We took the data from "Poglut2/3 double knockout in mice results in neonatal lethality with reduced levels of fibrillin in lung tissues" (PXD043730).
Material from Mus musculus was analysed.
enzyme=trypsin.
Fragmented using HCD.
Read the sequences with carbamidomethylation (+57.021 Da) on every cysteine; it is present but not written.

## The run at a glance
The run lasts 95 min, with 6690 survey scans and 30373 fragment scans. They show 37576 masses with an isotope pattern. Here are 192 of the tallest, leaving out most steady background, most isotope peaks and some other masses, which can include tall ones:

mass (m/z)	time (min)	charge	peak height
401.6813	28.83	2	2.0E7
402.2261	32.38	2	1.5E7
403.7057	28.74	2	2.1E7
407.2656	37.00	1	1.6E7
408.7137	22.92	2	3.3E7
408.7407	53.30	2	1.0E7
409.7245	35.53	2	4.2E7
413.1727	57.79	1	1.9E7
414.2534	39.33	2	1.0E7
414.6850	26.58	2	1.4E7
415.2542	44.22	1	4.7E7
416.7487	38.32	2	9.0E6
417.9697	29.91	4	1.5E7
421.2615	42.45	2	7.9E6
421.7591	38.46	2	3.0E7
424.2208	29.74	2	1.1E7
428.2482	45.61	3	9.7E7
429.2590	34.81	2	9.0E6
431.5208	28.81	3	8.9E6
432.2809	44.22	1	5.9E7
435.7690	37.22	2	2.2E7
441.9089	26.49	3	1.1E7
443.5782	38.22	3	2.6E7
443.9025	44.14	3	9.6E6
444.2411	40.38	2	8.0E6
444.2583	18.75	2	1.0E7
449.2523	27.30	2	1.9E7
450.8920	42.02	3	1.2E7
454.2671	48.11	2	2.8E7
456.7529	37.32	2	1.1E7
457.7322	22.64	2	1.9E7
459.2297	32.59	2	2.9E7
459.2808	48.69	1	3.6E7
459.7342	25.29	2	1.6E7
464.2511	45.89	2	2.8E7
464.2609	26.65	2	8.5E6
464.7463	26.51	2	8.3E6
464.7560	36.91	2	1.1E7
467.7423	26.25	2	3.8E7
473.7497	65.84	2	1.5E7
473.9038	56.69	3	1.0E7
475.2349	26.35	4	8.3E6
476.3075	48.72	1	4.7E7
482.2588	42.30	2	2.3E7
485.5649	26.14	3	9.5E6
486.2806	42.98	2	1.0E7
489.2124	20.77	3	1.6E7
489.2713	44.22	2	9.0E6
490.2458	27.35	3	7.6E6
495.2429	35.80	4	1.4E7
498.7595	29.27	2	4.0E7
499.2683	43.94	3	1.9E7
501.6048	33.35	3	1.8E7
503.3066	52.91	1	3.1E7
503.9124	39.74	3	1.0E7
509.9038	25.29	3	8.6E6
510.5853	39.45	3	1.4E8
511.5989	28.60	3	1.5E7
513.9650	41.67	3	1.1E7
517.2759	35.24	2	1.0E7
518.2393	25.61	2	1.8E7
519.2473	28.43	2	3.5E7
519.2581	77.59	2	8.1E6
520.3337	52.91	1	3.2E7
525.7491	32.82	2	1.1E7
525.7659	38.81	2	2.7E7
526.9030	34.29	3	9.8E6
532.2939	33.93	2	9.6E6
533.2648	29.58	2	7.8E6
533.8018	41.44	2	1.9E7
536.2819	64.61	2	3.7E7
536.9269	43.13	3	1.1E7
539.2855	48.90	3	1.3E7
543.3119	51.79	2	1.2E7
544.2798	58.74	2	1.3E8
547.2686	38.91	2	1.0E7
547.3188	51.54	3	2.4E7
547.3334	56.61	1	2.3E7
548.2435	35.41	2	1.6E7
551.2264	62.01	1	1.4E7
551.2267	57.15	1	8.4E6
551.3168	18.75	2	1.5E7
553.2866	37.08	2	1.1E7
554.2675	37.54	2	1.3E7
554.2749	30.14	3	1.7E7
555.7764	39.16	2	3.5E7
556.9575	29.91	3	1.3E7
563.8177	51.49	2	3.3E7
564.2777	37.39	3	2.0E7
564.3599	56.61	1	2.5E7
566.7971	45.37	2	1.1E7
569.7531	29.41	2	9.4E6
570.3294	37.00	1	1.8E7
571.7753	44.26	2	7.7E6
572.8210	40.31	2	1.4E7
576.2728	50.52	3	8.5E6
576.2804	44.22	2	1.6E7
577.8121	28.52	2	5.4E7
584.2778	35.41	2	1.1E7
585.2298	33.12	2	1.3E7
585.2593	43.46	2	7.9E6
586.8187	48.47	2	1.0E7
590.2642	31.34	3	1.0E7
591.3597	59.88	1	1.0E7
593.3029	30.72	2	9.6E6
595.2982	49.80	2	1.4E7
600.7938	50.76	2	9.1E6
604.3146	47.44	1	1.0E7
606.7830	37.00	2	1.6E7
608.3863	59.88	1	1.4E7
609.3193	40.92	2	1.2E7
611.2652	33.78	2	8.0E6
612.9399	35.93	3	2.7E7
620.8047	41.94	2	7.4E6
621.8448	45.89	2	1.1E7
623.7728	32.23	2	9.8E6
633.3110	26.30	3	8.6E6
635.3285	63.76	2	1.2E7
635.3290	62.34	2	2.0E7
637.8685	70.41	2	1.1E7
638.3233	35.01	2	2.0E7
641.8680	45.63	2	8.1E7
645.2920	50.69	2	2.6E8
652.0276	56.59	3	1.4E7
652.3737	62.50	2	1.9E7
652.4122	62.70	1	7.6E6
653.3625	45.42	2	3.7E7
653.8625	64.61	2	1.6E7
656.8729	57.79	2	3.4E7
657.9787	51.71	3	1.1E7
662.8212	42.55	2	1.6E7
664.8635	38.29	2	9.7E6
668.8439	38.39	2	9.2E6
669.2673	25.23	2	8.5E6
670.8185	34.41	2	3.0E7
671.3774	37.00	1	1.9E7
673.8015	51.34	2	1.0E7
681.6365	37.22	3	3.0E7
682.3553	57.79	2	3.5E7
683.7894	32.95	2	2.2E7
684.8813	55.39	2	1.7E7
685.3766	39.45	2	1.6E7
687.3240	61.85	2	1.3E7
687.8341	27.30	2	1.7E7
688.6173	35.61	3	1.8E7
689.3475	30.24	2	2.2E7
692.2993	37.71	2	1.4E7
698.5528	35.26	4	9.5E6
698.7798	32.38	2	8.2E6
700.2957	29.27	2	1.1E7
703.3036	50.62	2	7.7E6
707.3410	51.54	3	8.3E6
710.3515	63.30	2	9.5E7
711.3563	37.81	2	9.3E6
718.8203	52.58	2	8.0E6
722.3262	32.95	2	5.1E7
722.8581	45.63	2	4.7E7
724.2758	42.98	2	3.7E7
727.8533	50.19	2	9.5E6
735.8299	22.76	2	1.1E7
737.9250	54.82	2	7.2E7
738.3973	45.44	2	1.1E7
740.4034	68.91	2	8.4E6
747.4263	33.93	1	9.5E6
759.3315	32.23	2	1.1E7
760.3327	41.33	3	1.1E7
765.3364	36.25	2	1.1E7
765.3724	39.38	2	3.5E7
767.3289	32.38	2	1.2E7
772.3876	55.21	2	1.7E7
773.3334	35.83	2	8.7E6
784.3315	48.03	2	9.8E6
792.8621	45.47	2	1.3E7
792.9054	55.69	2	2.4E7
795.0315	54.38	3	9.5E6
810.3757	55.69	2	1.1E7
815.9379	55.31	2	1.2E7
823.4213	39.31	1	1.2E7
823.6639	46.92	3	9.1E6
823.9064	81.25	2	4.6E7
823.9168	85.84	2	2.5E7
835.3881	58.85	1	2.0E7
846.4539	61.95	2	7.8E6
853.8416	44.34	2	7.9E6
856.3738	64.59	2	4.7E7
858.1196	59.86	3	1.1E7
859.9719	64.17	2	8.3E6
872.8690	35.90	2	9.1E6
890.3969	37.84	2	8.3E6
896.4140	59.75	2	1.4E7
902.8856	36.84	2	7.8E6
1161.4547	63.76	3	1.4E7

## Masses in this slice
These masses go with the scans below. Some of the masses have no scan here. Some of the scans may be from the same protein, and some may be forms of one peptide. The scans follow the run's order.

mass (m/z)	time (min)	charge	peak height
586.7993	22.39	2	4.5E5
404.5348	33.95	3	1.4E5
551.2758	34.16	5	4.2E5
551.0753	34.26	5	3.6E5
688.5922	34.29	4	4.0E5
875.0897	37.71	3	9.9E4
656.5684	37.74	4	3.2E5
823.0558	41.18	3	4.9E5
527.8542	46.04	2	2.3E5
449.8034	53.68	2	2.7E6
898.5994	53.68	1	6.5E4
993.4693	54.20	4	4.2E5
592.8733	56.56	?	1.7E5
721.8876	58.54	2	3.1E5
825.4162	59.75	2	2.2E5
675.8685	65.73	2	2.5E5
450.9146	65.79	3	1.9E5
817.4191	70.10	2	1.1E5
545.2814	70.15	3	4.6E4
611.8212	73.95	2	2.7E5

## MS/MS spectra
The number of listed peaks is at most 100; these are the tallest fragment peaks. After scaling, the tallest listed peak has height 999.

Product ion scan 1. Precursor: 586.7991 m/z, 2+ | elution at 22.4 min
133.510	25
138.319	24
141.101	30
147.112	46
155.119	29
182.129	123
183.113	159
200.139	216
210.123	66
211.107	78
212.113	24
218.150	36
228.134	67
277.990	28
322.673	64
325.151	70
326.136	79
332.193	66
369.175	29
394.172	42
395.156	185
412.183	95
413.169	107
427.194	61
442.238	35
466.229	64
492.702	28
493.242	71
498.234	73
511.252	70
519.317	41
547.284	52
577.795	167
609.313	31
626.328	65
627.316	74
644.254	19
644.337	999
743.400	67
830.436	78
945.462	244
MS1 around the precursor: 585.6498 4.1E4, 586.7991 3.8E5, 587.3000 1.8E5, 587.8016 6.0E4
Annotated peaks: 147.112 [y1], 200.139 [a2], 210.123 [b2-H2O], 211.107 [b2-NH3], 218.150 [y2], 228.134 [b2], 322.673 [y6²⁺], 325.151 [b3-H2O], 326.136 [b3-NH3], 332.193 [y3], 412.183 [b4-H2O], 413.169 [b4-NH3], 427.194 [internal PSQN], 442.238 [y4-H2O], 511.252 [b5-H2O], 547.284 [y5], 577.795 [precursor-H2O²⁺], 626.328 [y6-H2O], 627.316 [y6-NH3], 644.337 [y6], 743.400 [y7], 830.436 [y8], 945.462 [y9]
Proposed peptide: QVDSVPSQNAK
Estimated confidence: very high, 99%
Lower-ranked matches: n/a
Protein: Coiled-coil domain-containing protein 80 (Ccdc80, Q8R2G6)

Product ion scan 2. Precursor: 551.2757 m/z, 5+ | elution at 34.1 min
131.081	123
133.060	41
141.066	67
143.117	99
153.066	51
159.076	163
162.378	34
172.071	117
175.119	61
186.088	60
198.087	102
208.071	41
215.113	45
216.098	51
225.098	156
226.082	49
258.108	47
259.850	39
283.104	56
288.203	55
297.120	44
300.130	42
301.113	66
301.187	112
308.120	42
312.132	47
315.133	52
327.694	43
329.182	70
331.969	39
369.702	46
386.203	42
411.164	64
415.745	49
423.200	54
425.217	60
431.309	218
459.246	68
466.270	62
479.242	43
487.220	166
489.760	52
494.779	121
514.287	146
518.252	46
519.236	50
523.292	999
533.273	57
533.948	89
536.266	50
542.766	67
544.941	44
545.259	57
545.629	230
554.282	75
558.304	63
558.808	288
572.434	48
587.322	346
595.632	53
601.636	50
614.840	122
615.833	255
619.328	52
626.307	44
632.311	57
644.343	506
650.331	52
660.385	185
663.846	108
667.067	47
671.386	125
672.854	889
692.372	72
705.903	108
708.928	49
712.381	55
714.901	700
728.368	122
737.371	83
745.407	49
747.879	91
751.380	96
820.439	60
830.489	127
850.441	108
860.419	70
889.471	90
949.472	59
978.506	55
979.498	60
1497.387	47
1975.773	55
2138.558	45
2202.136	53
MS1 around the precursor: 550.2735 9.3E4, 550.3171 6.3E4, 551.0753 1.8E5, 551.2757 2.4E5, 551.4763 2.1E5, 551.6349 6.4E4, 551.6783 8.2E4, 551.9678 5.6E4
Annotated peaks: 131.081 [a2], 141.066 [b2-H2O], 159.076 [b2], 172.071 [internal GN], 186.088 [internal GGA], 198.087 [b3-H2O], 216.098 [b3], 258.108 [internal QE], 283.104 [internal EGN-H2O], 297.120 [internal QEG-H2O], 301.113 [internal EGN], 301.187 [a4], 315.133 [internal QEG], 329.182 [b4], 415.745 [y8²⁺], 423.200 [internal EGHV], 431.309 [y3], 466.270 [y9²⁺], 489.760 [b10²⁺], 494.779 [y10²⁺], 514.287 [y11-H2O²⁺], 523.292 [y11²⁺], 545.259 [b11-H2O²⁺], 554.282 [b11²⁺], 558.808 [y12²⁺], 587.322 [y13²⁺], 615.833 [y14²⁺], 644.343 [y15²⁺], 660.385 [y6], 663.846 [y16-H2O²⁺], 672.854 [y16²⁺], 728.368 [y17-H2O²⁺], 737.371 [y17²⁺], 751.380 [b8], 830.489 [y8], 850.441 [b9], 978.506 [b10]
Proposed peptide: ASGIEGHVVQEGNEGGGGAGGTGLGGDKRK with an M+1 precursor
Estimated confidence: very high, 98%
Lower-ranked matches: n/a
Protein: Coiled-coil domain-containing protein 80 (Ccdc80, Q8R2G6)

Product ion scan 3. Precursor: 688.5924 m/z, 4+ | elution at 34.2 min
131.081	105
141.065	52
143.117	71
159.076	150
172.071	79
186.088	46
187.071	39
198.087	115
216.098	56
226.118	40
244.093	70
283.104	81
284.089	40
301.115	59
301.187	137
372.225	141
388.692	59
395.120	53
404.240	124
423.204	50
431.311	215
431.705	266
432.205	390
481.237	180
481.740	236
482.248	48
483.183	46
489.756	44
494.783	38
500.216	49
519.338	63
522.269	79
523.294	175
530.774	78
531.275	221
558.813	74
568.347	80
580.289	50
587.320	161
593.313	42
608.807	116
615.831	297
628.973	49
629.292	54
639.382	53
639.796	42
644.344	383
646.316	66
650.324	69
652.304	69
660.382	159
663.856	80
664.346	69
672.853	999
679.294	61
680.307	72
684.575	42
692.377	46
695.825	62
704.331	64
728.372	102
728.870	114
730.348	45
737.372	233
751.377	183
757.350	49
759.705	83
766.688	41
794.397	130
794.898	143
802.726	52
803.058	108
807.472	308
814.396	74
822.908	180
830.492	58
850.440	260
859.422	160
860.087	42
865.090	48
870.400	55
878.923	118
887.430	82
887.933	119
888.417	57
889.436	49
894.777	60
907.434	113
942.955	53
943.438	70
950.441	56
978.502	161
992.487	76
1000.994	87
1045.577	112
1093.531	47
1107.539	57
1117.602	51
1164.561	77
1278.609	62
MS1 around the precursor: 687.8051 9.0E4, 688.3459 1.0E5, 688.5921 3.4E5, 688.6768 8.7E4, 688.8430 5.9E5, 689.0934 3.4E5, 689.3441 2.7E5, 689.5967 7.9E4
Annotated peaks: 131.081 [a2], 141.065 [b2-H2O], 159.076 [b2], 172.071 [internal GN], 186.088 [internal GGA], 187.071 [internal EG], 198.087 [b3-H2O], 216.098 [b3], 244.093 [internal NE], 283.104 [internal EGN-H2O], 301.115 [internal EGN], 431.311 [y3], 481.237 [b10-NH3²⁺], 489.756 [b10²⁺], 494.783 [y10²⁺], 523.294 [y11²⁺], 558.813 [y12²⁺], 587.320 [y13²⁺], 615.831 [y14²⁺], 644.344 [y15²⁺], 652.304 [b7], 660.382 [y6], 663.856 [y16-H2O²⁺], 664.346 [y16-NH3²⁺], 672.853 [y16²⁺], 695.825 [b14-NH3²⁺], 704.331 [b14²⁺], 728.372 [y17-H2O²⁺], 728.870 [y17-NH3²⁺], 737.372 [y17²⁺], 751.377 [b8], 794.397 [y18²⁺], 794.898 [y18²⁺ M+1], 814.396 [y19-NH3²⁺], 822.908 [y19²⁺], 830.492 [y8], 850.440 [b9], 865.090 [y28³⁺], 878.923 [y20-NH3²⁺], 887.430 [y20²⁺], 887.933 [y20²⁺ M+1], 942.955 [y21-NH3²⁺], 978.502 [b10], 992.487 [y22-NH3²⁺], 1000.994 [y22²⁺], 1045.577 [y11], 1107.539 [b11], 1164.561 [b12], 1278.609 [b13]
Proposed peptide: ASGIEGHVVQEGNEGGGGAGGTGLGGDKRK
Estimated confidence: very high, 99%
Lower-ranked matches: n/a
Protein: Coiled-coil domain-containing protein 80 (Ccdc80, Q8R2G6)

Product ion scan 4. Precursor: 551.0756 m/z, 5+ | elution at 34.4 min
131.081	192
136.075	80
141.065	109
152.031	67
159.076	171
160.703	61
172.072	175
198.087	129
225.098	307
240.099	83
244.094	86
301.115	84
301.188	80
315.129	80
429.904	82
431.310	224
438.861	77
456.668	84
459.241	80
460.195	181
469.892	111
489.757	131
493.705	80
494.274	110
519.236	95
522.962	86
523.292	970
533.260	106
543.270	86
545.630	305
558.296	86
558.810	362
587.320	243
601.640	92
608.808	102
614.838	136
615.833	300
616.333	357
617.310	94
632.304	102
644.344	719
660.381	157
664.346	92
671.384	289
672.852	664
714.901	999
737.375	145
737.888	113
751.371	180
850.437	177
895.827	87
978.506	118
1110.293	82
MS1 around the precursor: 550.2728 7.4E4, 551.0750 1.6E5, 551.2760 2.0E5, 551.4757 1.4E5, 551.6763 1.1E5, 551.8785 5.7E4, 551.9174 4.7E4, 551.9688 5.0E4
Same neutral mass as scan 3, at another charge and at about the same time. Shared peaks include that scan's y6, y11²⁺, y12²⁺, y13²⁺, y14²⁺, y15²⁺, y16²⁺ and y17²⁺.
Annotated peaks: 131.081 [a2], 141.065 [b2-H2O], 159.076 [b2], 172.072 [internal GN], 198.087 [b3-H2O], 244.094 [internal NE], 301.115 [internal EGN], 315.129 [internal QEG], 429.904 [y15³⁺], 431.310 [y3], 489.757 [b10²⁺], 523.292 [y11²⁺], 558.810 [y12²⁺], 587.320 [y13²⁺], 615.833 [y14²⁺], 616.333 [y14²⁺ M+1], 644.344 [y15²⁺], 660.381 [y6], 664.346 [y16-NH3²⁺], 672.852 [y16²⁺], 737.375 [y17²⁺], 751.371 [b8], 850.437 [b9], 978.506 [b10]
Proposed peptide: ASGIEGHVVQEGNEGGGGAGGTGLGGDKRK
Estimated confidence: high, 90%
Lower-ranked matches: n/a
Protein: Coiled-coil domain-containing protein 80 (Ccdc80, Q8R2G6)

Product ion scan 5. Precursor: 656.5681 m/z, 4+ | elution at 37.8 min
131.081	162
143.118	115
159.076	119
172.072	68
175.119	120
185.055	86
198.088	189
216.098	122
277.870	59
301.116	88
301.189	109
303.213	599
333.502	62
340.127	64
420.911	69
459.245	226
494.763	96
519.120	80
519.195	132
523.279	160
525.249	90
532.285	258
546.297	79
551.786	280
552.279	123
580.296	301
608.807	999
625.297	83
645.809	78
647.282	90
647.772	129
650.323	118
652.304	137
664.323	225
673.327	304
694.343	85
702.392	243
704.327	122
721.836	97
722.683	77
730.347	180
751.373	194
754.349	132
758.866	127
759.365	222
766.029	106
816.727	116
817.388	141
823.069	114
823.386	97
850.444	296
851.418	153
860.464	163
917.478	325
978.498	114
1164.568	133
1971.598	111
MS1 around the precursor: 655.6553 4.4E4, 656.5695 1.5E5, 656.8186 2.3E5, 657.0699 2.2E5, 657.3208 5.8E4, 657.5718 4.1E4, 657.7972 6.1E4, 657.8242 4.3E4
Against scan 3, this peptide measures about 128.10 Da lighter. Shared peaks include scan 3's b2, b3, b7, b8, b9, b10, b12 and b14²⁺. Shifted by that mass, divided by the ion's charge: that scan's y3 to 303.213 (y2 here), y6 to 532.285 (y5 here), y8 to 702.392 (y7 here), y11 to 917.478 (y10 here), y11²⁺ to 459.245 (y10²⁺ here).
Annotated peaks: 131.081 [a2], 159.076 [b2], 172.072 [internal GN], 175.119 [y1], 198.088 [b3-H2O], 216.098 [b3], 301.116 [internal EGN], 303.213 [y2], 459.245 [y10²⁺], 494.763 [y11²⁺], 523.279 [y12²⁺], 532.285 [y5], 551.786 [y13²⁺], 580.296 [y14²⁺], 608.807 [y15²⁺], 652.304 [b7], 664.323 [y16-H2O²⁺], 673.327 [y16²⁺], 702.392 [y7], 704.327 [b14²⁺], 721.836 [y17-NH3²⁺], 722.683 [y24³⁺], 730.347 [y17²⁺], 751.373 [b8], 758.866 [y18²⁺], 759.365 [y18²⁺ M+1], 823.386 [y19²⁺], 850.444 [b9], 851.418 [y28³⁺], 860.464 [y9], 917.478 [y10], 978.498 [b10], 1164.568 [b12]
Proposed peptide: ASGIEGHVVQEGNEGGGGAGGTGLGGDKR
Estimated confidence: very high, 99%
Lower-ranked matches: n/a
Protein: Coiled-coil domain-containing protein 80 (Ccdc80, Q8R2G6)

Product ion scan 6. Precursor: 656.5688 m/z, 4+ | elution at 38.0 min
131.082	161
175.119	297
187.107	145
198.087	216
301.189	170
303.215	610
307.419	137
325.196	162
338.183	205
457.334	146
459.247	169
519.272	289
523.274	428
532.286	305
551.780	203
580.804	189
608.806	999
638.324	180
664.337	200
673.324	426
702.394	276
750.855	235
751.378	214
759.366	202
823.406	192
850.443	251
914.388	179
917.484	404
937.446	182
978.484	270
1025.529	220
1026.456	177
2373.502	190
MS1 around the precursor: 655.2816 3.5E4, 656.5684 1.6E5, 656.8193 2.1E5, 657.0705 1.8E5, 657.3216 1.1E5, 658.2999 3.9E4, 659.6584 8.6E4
The same precursor as scan 5 and at about the same time. Recurring here: that scan's y5, y7, y10, y10²⁺, y12²⁺, y13²⁺, y15²⁺ and y16²⁺.
Annotated peaks: 131.082 [a2], 175.119 [y1], 198.087 [b3-H2O], 303.215 [y2], 459.247 [y10²⁺], 523.274 [y12²⁺], 532.286 [y5], 551.780 [y13²⁺], 608.806 [y15²⁺], 673.324 [y16²⁺], 702.394 [y7], 751.378 [b8], 850.443 [b9], 917.484 [y10]
Proposed peptide: ASGIEGHVVQEGNEGGGGAGGTGLGGDKR
Estimated confidence: high, 90%
Lower-ranked matches: n/a
Protein: Coiled-coil domain-containing protein 80 (Ccdc80, Q8R2G6)

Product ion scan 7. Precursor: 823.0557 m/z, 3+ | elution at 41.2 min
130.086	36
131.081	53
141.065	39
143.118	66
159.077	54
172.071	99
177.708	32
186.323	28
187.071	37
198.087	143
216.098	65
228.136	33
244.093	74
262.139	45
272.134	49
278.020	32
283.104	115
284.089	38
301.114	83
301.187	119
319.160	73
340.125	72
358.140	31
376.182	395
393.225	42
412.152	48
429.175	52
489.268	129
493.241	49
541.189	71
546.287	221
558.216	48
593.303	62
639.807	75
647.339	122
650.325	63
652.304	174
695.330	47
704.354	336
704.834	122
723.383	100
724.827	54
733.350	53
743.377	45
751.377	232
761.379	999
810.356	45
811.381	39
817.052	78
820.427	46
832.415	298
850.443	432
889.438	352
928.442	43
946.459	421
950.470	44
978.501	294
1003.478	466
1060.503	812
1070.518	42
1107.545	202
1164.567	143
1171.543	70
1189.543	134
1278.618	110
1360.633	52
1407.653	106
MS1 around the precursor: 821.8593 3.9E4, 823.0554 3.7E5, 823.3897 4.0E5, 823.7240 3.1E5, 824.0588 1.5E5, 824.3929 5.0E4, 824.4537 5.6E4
Against scan 5, this peptide measures about 156.10 Da lighter. The peaks in common include that scan's b2, b3, b7, b8, b9, b10 and b12. Shifted by that mass: scan 5's y5 to 376.182 (y4 here), y7 to 546.287 (y6 here), y9 to 704.354 (y8 here), y10 to 761.379 (y9 here).
Annotated peaks: 130.086 [y1-NH3], 131.081 [a2], 141.065 [b2-H2O], 159.077 [b2], 172.071 [internal GN], 187.071 [internal EG], 198.087 [b3-H2O], 216.098 [b3], 228.136 [internal VQ], 244.093 [internal NE], 262.139 [y2], 283.104 [internal EGN-H2O], 301.114 [internal EGN], 319.160 [y3], 376.182 [y4], 393.225 [internal GHVV], 429.175 [internal QEGN], 489.268 [y5], 493.241 [y13-H2O²⁺], 546.287 [y6], 639.807 [b13²⁺], 647.339 [y7], 652.304 [b7], 695.330 [b14-H2O²⁺], 704.354 [y8], 723.383 [a8], 743.377 [y9-H2O], 751.377 [b8], 761.379 [y9], 817.052 [precursor-H2O³⁺], 832.415 [y10], 850.443 [b9], 889.438 [y11], 928.442 [y12-H2O], 946.459 [y12], 978.501 [b10], 1003.478 [y13], 1060.503 [y14], 1107.545 [b11], 1164.567 [b12], 1171.543 [y15-H2O], 1189.543 [y15], 1278.618 [b13], 1407.653 [b14]
Proposed peptide: ASGIEGHVVQEGNEGGGGAGGTGLGGDK
Estimated confidence: very high, 99%
Lower-ranked matches: n/a
Protein: Coiled-coil domain-containing protein 80 (Ccdc80, Q8R2G6)

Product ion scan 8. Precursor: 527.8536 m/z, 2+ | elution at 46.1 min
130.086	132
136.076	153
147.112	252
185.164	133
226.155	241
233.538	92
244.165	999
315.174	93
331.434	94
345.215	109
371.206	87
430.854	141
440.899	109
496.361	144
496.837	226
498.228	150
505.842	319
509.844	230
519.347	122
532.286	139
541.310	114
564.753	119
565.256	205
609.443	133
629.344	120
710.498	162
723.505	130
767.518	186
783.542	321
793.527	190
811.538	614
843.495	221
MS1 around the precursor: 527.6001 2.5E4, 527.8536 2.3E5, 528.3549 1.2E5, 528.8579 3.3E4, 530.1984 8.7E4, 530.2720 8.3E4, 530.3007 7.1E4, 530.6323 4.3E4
Annotated peaks: 130.086 [y1-NH3], 147.112 [y1], 226.155 [y2-H2O], 244.165 [y2], 345.215 [y3], 496.361 [b4], 609.443 [b5], 783.542 [a7], 793.527 [b7-H2O], 811.538 [b7]
Proposed peptide: RLLLITTPK
Estimated confidence: very high, 99%
Lower-ranked matches: n/a
Protein: Coiled-coil domain-containing protein 80 (Ccdc80, Q8R2G6)

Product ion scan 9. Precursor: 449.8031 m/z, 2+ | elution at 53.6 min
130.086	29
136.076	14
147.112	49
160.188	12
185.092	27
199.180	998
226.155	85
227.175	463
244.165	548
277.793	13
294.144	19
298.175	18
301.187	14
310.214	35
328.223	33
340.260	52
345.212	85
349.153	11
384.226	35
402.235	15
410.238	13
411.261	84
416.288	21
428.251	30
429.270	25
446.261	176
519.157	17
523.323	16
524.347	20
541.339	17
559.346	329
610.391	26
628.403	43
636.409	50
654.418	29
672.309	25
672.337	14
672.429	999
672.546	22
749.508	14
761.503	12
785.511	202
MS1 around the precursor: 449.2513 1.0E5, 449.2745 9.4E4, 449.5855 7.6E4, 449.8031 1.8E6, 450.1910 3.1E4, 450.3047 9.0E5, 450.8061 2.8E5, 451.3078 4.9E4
Relative to scan 8, this peptide measures about 156.10 Da lighter. Recurring here: that scan's y1, y2 and y3. Moved by the same mass: scan 8's b4 to 340.260 (b3 here).
Annotated peaks: 130.086 [y1-NH3], 147.112 [y1], 199.180 [a2], 226.155 [y2-H2O], 227.175 [b2], 244.165 [y2], 310.214 [internal LIT-H2O], 328.223 [internal LIT], 340.260 [b3], 345.212 [y3], 428.251 [y4-H2O], 429.270 [internal LITT], 446.261 [y4], 541.339 [y5-H2O], 559.346 [y5], 654.418 [y6-H2O], 672.429 [y6], 785.511 [y7]
Proposed peptide: LLLITTPK
Estimated confidence: very high, 99%
Lower-ranked matches: n/a
Protein: Coiled-coil domain-containing protein 80 (Ccdc80, Q8R2G6)

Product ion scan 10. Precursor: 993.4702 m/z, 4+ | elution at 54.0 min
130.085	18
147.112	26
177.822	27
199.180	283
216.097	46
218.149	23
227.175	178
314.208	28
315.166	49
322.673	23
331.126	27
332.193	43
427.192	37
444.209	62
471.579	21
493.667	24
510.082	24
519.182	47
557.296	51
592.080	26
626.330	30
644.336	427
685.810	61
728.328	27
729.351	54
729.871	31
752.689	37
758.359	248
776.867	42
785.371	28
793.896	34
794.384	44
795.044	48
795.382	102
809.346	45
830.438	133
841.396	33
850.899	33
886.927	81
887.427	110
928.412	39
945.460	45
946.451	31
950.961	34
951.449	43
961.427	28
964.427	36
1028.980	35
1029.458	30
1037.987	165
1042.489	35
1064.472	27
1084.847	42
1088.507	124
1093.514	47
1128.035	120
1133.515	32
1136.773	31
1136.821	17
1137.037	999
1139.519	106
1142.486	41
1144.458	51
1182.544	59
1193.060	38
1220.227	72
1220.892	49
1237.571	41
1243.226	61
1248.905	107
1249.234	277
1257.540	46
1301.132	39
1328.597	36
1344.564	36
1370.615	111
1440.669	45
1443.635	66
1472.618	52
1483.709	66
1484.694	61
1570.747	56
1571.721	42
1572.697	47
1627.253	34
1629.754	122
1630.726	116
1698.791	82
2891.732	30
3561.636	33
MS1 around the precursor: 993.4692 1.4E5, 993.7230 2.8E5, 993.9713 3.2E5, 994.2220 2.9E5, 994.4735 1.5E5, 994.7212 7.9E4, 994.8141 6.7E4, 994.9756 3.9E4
Compared with scan 1, this peptide measures about 2798.27 Da heavier. Recurring here: that scan's y1, y2, y3, y6, y6²⁺, y8 and y9.
Annotated peaks: 130.085 [y1-NH3], 147.112 [y1], 199.180 [a2], 216.097 [internal SQ], 218.149 [y2], 227.175 [b2], 314.208 [b3], 315.166 [y3-NH3], 322.673 [y6²⁺], 331.126 [internal SNE], 332.193 [y3], 427.192 [internal PSQN], 444.209 [internal LSNE], 557.296 [b5], 626.330 [y6-H2O], 644.336 [y6], 685.810 [b11²⁺], 758.359 [y21³⁺], 776.867 [b13-H2O²⁺], 785.371 [y14-NH3²⁺], 793.896 [y14²⁺], 830.438 [y8], 841.396 [b14-NH3²⁺], 886.927 [y16²⁺], 887.427 [y16²⁺ M+1], 945.460 [y9], 950.961 [y17²⁺], 964.427 [b8], 1028.980 [y19-H2O²⁺], 1029.458 [y19-NH3²⁺], 1037.987 [y19²⁺], 1088.507 [y20²⁺], 1128.035 [y21-H2O²⁺], 1137.037 [y21²⁺], 1193.060 [b21²⁺], 1237.571 [b10-H2O], 1248.905 [y33³⁺], 1249.234 [y33³⁺ M+1], 1257.540 [b22²⁺], 1301.132 [y24²⁺], 1370.615 [b11], 1483.709 [b12], 1570.747 [b13], 1698.791 [b14]
Proposed peptide: ILSNEYEDKYDLSQPTSSQGEEERQVDSVPSQNAK
Estimated confidence: very high, 99%
Lower-ranked matches: n/a
Protein: Coiled-coil domain-containing protein 80 (Ccdc80, Q8R2G6)

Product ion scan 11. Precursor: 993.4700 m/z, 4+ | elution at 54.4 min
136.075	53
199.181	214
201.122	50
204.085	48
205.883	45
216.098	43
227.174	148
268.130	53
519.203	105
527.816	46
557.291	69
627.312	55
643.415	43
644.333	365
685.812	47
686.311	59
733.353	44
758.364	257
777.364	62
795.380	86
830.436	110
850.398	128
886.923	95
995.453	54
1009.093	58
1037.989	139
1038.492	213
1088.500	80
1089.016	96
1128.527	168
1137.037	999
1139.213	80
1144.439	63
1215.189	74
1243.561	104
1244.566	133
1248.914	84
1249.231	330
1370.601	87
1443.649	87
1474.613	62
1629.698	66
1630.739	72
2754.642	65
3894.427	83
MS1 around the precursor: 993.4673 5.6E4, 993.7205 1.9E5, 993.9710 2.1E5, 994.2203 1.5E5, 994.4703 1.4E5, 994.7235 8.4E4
Same precursor as scan 10 and at about the same time. Shared peaks include scan 10's y6, y8, y16²⁺, y19²⁺, y20²⁺, y21²⁺, y21³⁺ and y33³⁺.
Annotated peaks: 136.075 [imm(Y)], 199.181 [a2], 201.122 [y2-NH3], 216.098 [internal SQ], 227.174 [b2], 557.291 [b5], 627.312 [y6-NH3], 644.333 [y6], 685.812 [b11²⁺], 686.311 [b11²⁺ M+1], 733.353 [b12-H2O²⁺], 758.364 [y21³⁺], 777.364 [b13-NH3²⁺], 830.436 [y8], 886.923 [y16²⁺], 1037.989 [y19²⁺], 1038.492 [y19²⁺ M+1], 1088.500 [y20²⁺], 1128.527 [b20²⁺], 1137.037 [y21²⁺], 1244.566 [y23²⁺], 1248.914 [y33³⁺], 1370.601 [b11]
Proposed peptide: ILSNEYEDKYDLSQPTSSQGEEERQVDSVPSQNAK
Estimated confidence: high, 90%
Lower-ranked matches: n/a
Protein: Coiled-coil domain-containing protein 80 (Ccdc80, Q8R2G6)

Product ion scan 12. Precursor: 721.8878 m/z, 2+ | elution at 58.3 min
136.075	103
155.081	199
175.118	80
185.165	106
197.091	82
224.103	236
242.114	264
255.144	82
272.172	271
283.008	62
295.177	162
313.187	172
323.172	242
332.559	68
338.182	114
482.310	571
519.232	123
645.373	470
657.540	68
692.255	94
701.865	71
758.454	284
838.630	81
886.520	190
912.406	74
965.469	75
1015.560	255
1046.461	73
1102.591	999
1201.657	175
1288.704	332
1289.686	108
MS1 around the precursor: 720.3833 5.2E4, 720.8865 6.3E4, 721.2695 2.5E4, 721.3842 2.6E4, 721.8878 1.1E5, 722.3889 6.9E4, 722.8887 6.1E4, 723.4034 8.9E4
Annotated peaks: 136.075 [imm(Y)], 155.081 [b2], 175.118 [y1], 224.103 [b3-H2O], 242.114 [b3], 255.144 [y2-NH3], 272.172 [y2], 323.172 [b4-H2O], 482.310 [y4], 645.373 [y5], 758.454 [y6], 886.520 [y7], 1015.560 [y8], 1102.591 [y9], 1201.657 [y10], 1288.704 [y11]
Proposed peptide: GPSVSEQLYPLPR
Estimated confidence: very high, 99%
Lower-ranked matches: n/a
Protein: Coiled-coil domain-containing protein 80 (Ccdc80, Q8R2G6)

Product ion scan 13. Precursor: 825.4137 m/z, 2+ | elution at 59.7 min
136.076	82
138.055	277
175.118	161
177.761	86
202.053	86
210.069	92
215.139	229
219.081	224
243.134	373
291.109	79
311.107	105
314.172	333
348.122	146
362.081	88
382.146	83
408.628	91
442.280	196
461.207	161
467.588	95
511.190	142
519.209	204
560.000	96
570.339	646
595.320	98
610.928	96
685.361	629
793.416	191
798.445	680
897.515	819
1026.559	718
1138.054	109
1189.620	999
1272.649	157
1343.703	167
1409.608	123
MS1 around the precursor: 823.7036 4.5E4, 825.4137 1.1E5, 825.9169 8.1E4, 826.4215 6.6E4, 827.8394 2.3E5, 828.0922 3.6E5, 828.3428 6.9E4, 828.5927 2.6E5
Annotated peaks: 136.076 [imm(Y)], 175.118 [y1], 215.139 [a2], 219.081 [internal AM(+15.99)], 243.134 [b2], 311.107 [internal M(+15.99)Y], 314.172 [b3], 348.122 [internal EAM(+15.99)], 382.146 [internal AM(+15.99)Y], 442.280 [y4], 461.207 [b4], 570.339 [y5], 595.320 [y10²⁺], 685.361 [y6], 793.416 [precursor-CH4SO²⁺], 798.445 [y7], 897.515 [y8], 1026.559 [y9], 1189.620 [y10], 1343.703 [y12-CH4SO]
Proposed peptide: LEAM(+15.99)YEVIDQGPIR
Estimated confidence: very high, 99%
Lower-ranked matches: n/a
Protein: Coiled-coil domain-containing protein 80 (Ccdc80, Q8R2G6)

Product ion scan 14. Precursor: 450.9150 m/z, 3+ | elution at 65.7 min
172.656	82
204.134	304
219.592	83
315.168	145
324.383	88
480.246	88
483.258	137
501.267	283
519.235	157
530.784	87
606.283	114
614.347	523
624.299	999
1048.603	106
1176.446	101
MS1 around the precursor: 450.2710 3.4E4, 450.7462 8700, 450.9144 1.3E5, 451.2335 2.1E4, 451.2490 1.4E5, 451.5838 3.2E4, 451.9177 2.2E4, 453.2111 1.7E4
Annotated peaks: 204.134 [y2], 315.168 [y3-H2O], 480.246 [y4], 501.267 [b5], 606.283 [y6-H2O], 614.347 [b6], 624.299 [y6]
Proposed peptide: KSVADLLGSFEGK
Estimated confidence: very high, 99%
Lower-ranked matches: n/a
Protein: Coiled-coil domain-containing protein 80 (Ccdc80, Q8R2G6)

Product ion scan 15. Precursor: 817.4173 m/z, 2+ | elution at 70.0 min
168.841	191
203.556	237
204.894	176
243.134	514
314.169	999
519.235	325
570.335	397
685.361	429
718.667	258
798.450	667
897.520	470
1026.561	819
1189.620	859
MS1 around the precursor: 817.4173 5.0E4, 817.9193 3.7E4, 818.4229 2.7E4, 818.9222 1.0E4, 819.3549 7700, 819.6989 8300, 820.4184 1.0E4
Against scan 13, the neutral mass is about 15.99 Da lighter. The peaks in common include that scan's b2, b3, y5, y6, y7, y8, y9 and y10.
Annotated peaks: 243.134 [b2], 314.169 [b3], 570.335 [y5], 685.361 [y6], 798.450 [y7], 897.520 [y8], 1026.561 [y9], 1189.620 [y10]
Proposed peptide: LEAMYEVIDQGPIR
Estimated confidence: very high, 99%
Lower-ranked matches: n/a
Protein: Coiled-coil domain-containing protein 80 (Ccdc80, Q8R2G6)

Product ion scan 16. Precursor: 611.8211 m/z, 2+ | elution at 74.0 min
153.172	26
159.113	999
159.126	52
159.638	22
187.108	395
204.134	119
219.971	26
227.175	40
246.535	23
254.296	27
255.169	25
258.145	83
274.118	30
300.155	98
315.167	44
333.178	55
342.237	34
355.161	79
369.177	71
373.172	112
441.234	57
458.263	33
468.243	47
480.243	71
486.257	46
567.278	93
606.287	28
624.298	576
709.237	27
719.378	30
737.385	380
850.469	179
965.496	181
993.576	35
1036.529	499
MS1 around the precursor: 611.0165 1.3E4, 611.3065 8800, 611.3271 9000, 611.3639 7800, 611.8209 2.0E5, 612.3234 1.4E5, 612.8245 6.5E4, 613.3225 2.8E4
Compared with scan 14, this peptide measures about 128.10 Da lighter. Shared peaks include that scan's y2, y4 and y6. Shifted by that mass: scan 14's b5 to 373.172 (b4 here), b6 to 486.257 (b5 here).
Annotated peaks: 159.113 [a2], 187.108 [b2], 204.134 [y2], 227.175 [internal LL], 258.145 [b3], 300.155 [internal ADL], 315.167 [y3-H2O], 333.178 [y3], 355.161 [b4-H2O], 373.172 [b4], 458.263 [a5], 468.243 [b5-H2O], 480.243 [y4], 486.257 [b5], 567.278 [y5], 606.287 [y6-H2O], 624.298 [y6], 719.378 [y7-H2O], 737.385 [y7], 850.469 [y8], 965.496 [y9], 1036.529 [y10]
Proposed peptide: SVADLLGSFEGK
Estimated confidence: very high, 99%
Lower-ranked matches: n/a
Protein: Coiled-coil domain-containing protein 80 (Ccdc80, Q8R2G6)

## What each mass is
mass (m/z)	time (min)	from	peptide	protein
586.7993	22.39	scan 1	QVDSVPSQNAK	Ccdc80
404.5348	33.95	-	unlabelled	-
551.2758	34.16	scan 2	ASGIEGHVVQEGNEGGGGAGGTGLGGDKRK with an M+1 precursor	Ccdc80
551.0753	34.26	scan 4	ASGIEGHVVQEGNEGGGGAGGTGLGGDKRK	Ccdc80
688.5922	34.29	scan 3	ASGIEGHVVQEGNEGGGGAGGTGLGGDKRK	Ccdc80
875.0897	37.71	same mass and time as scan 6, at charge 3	ASGIEGHVVQEGNEGGGGAGGTGLGGDKR	Ccdc80
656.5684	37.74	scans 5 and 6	ASGIEGHVVQEGNEGGGGAGGTGLGGDKR	Ccdc80
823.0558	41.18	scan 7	ASGIEGHVVQEGNEGGGGAGGTGLGGDK	Ccdc80
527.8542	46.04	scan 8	RLLLITTPK	Ccdc80
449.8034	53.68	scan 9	LLLITTPK	Ccdc80
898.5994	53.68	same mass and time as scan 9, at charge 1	LLLITTPK	Ccdc80
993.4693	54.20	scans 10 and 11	ILSNEYEDKYDLSQPTSSQGEEERQVDSVPSQNAK	Ccdc80
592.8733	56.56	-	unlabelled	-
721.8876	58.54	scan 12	GPSVSEQLYPLPR	Ccdc80
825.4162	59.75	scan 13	LEAM(+15.99)YEVIDQGPIR	Ccdc80
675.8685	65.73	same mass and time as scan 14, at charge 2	KSVADLLGSFEGK	Ccdc80
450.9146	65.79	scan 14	KSVADLLGSFEGK	Ccdc80
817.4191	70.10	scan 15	LEAMYEVIDQGPIR	Ccdc80
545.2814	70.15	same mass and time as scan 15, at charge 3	LEAMYEVIDQGPIR	Ccdc80
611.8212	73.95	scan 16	SVADLLGSFEGK	Ccdc80

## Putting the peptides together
- Scans 1, 2, 3, 4, 5, 6, 7, 8, 9, 10, 11, 12, 13, 14, 15 and 16: 11 peptides of Coiled-coil domain-containing protein 80 (Ccdc80, Q8R2G6). These scans cover residues 254-267, 283-312, 408-420, 500-534, 609-621 and 623-631 of its 949 residues.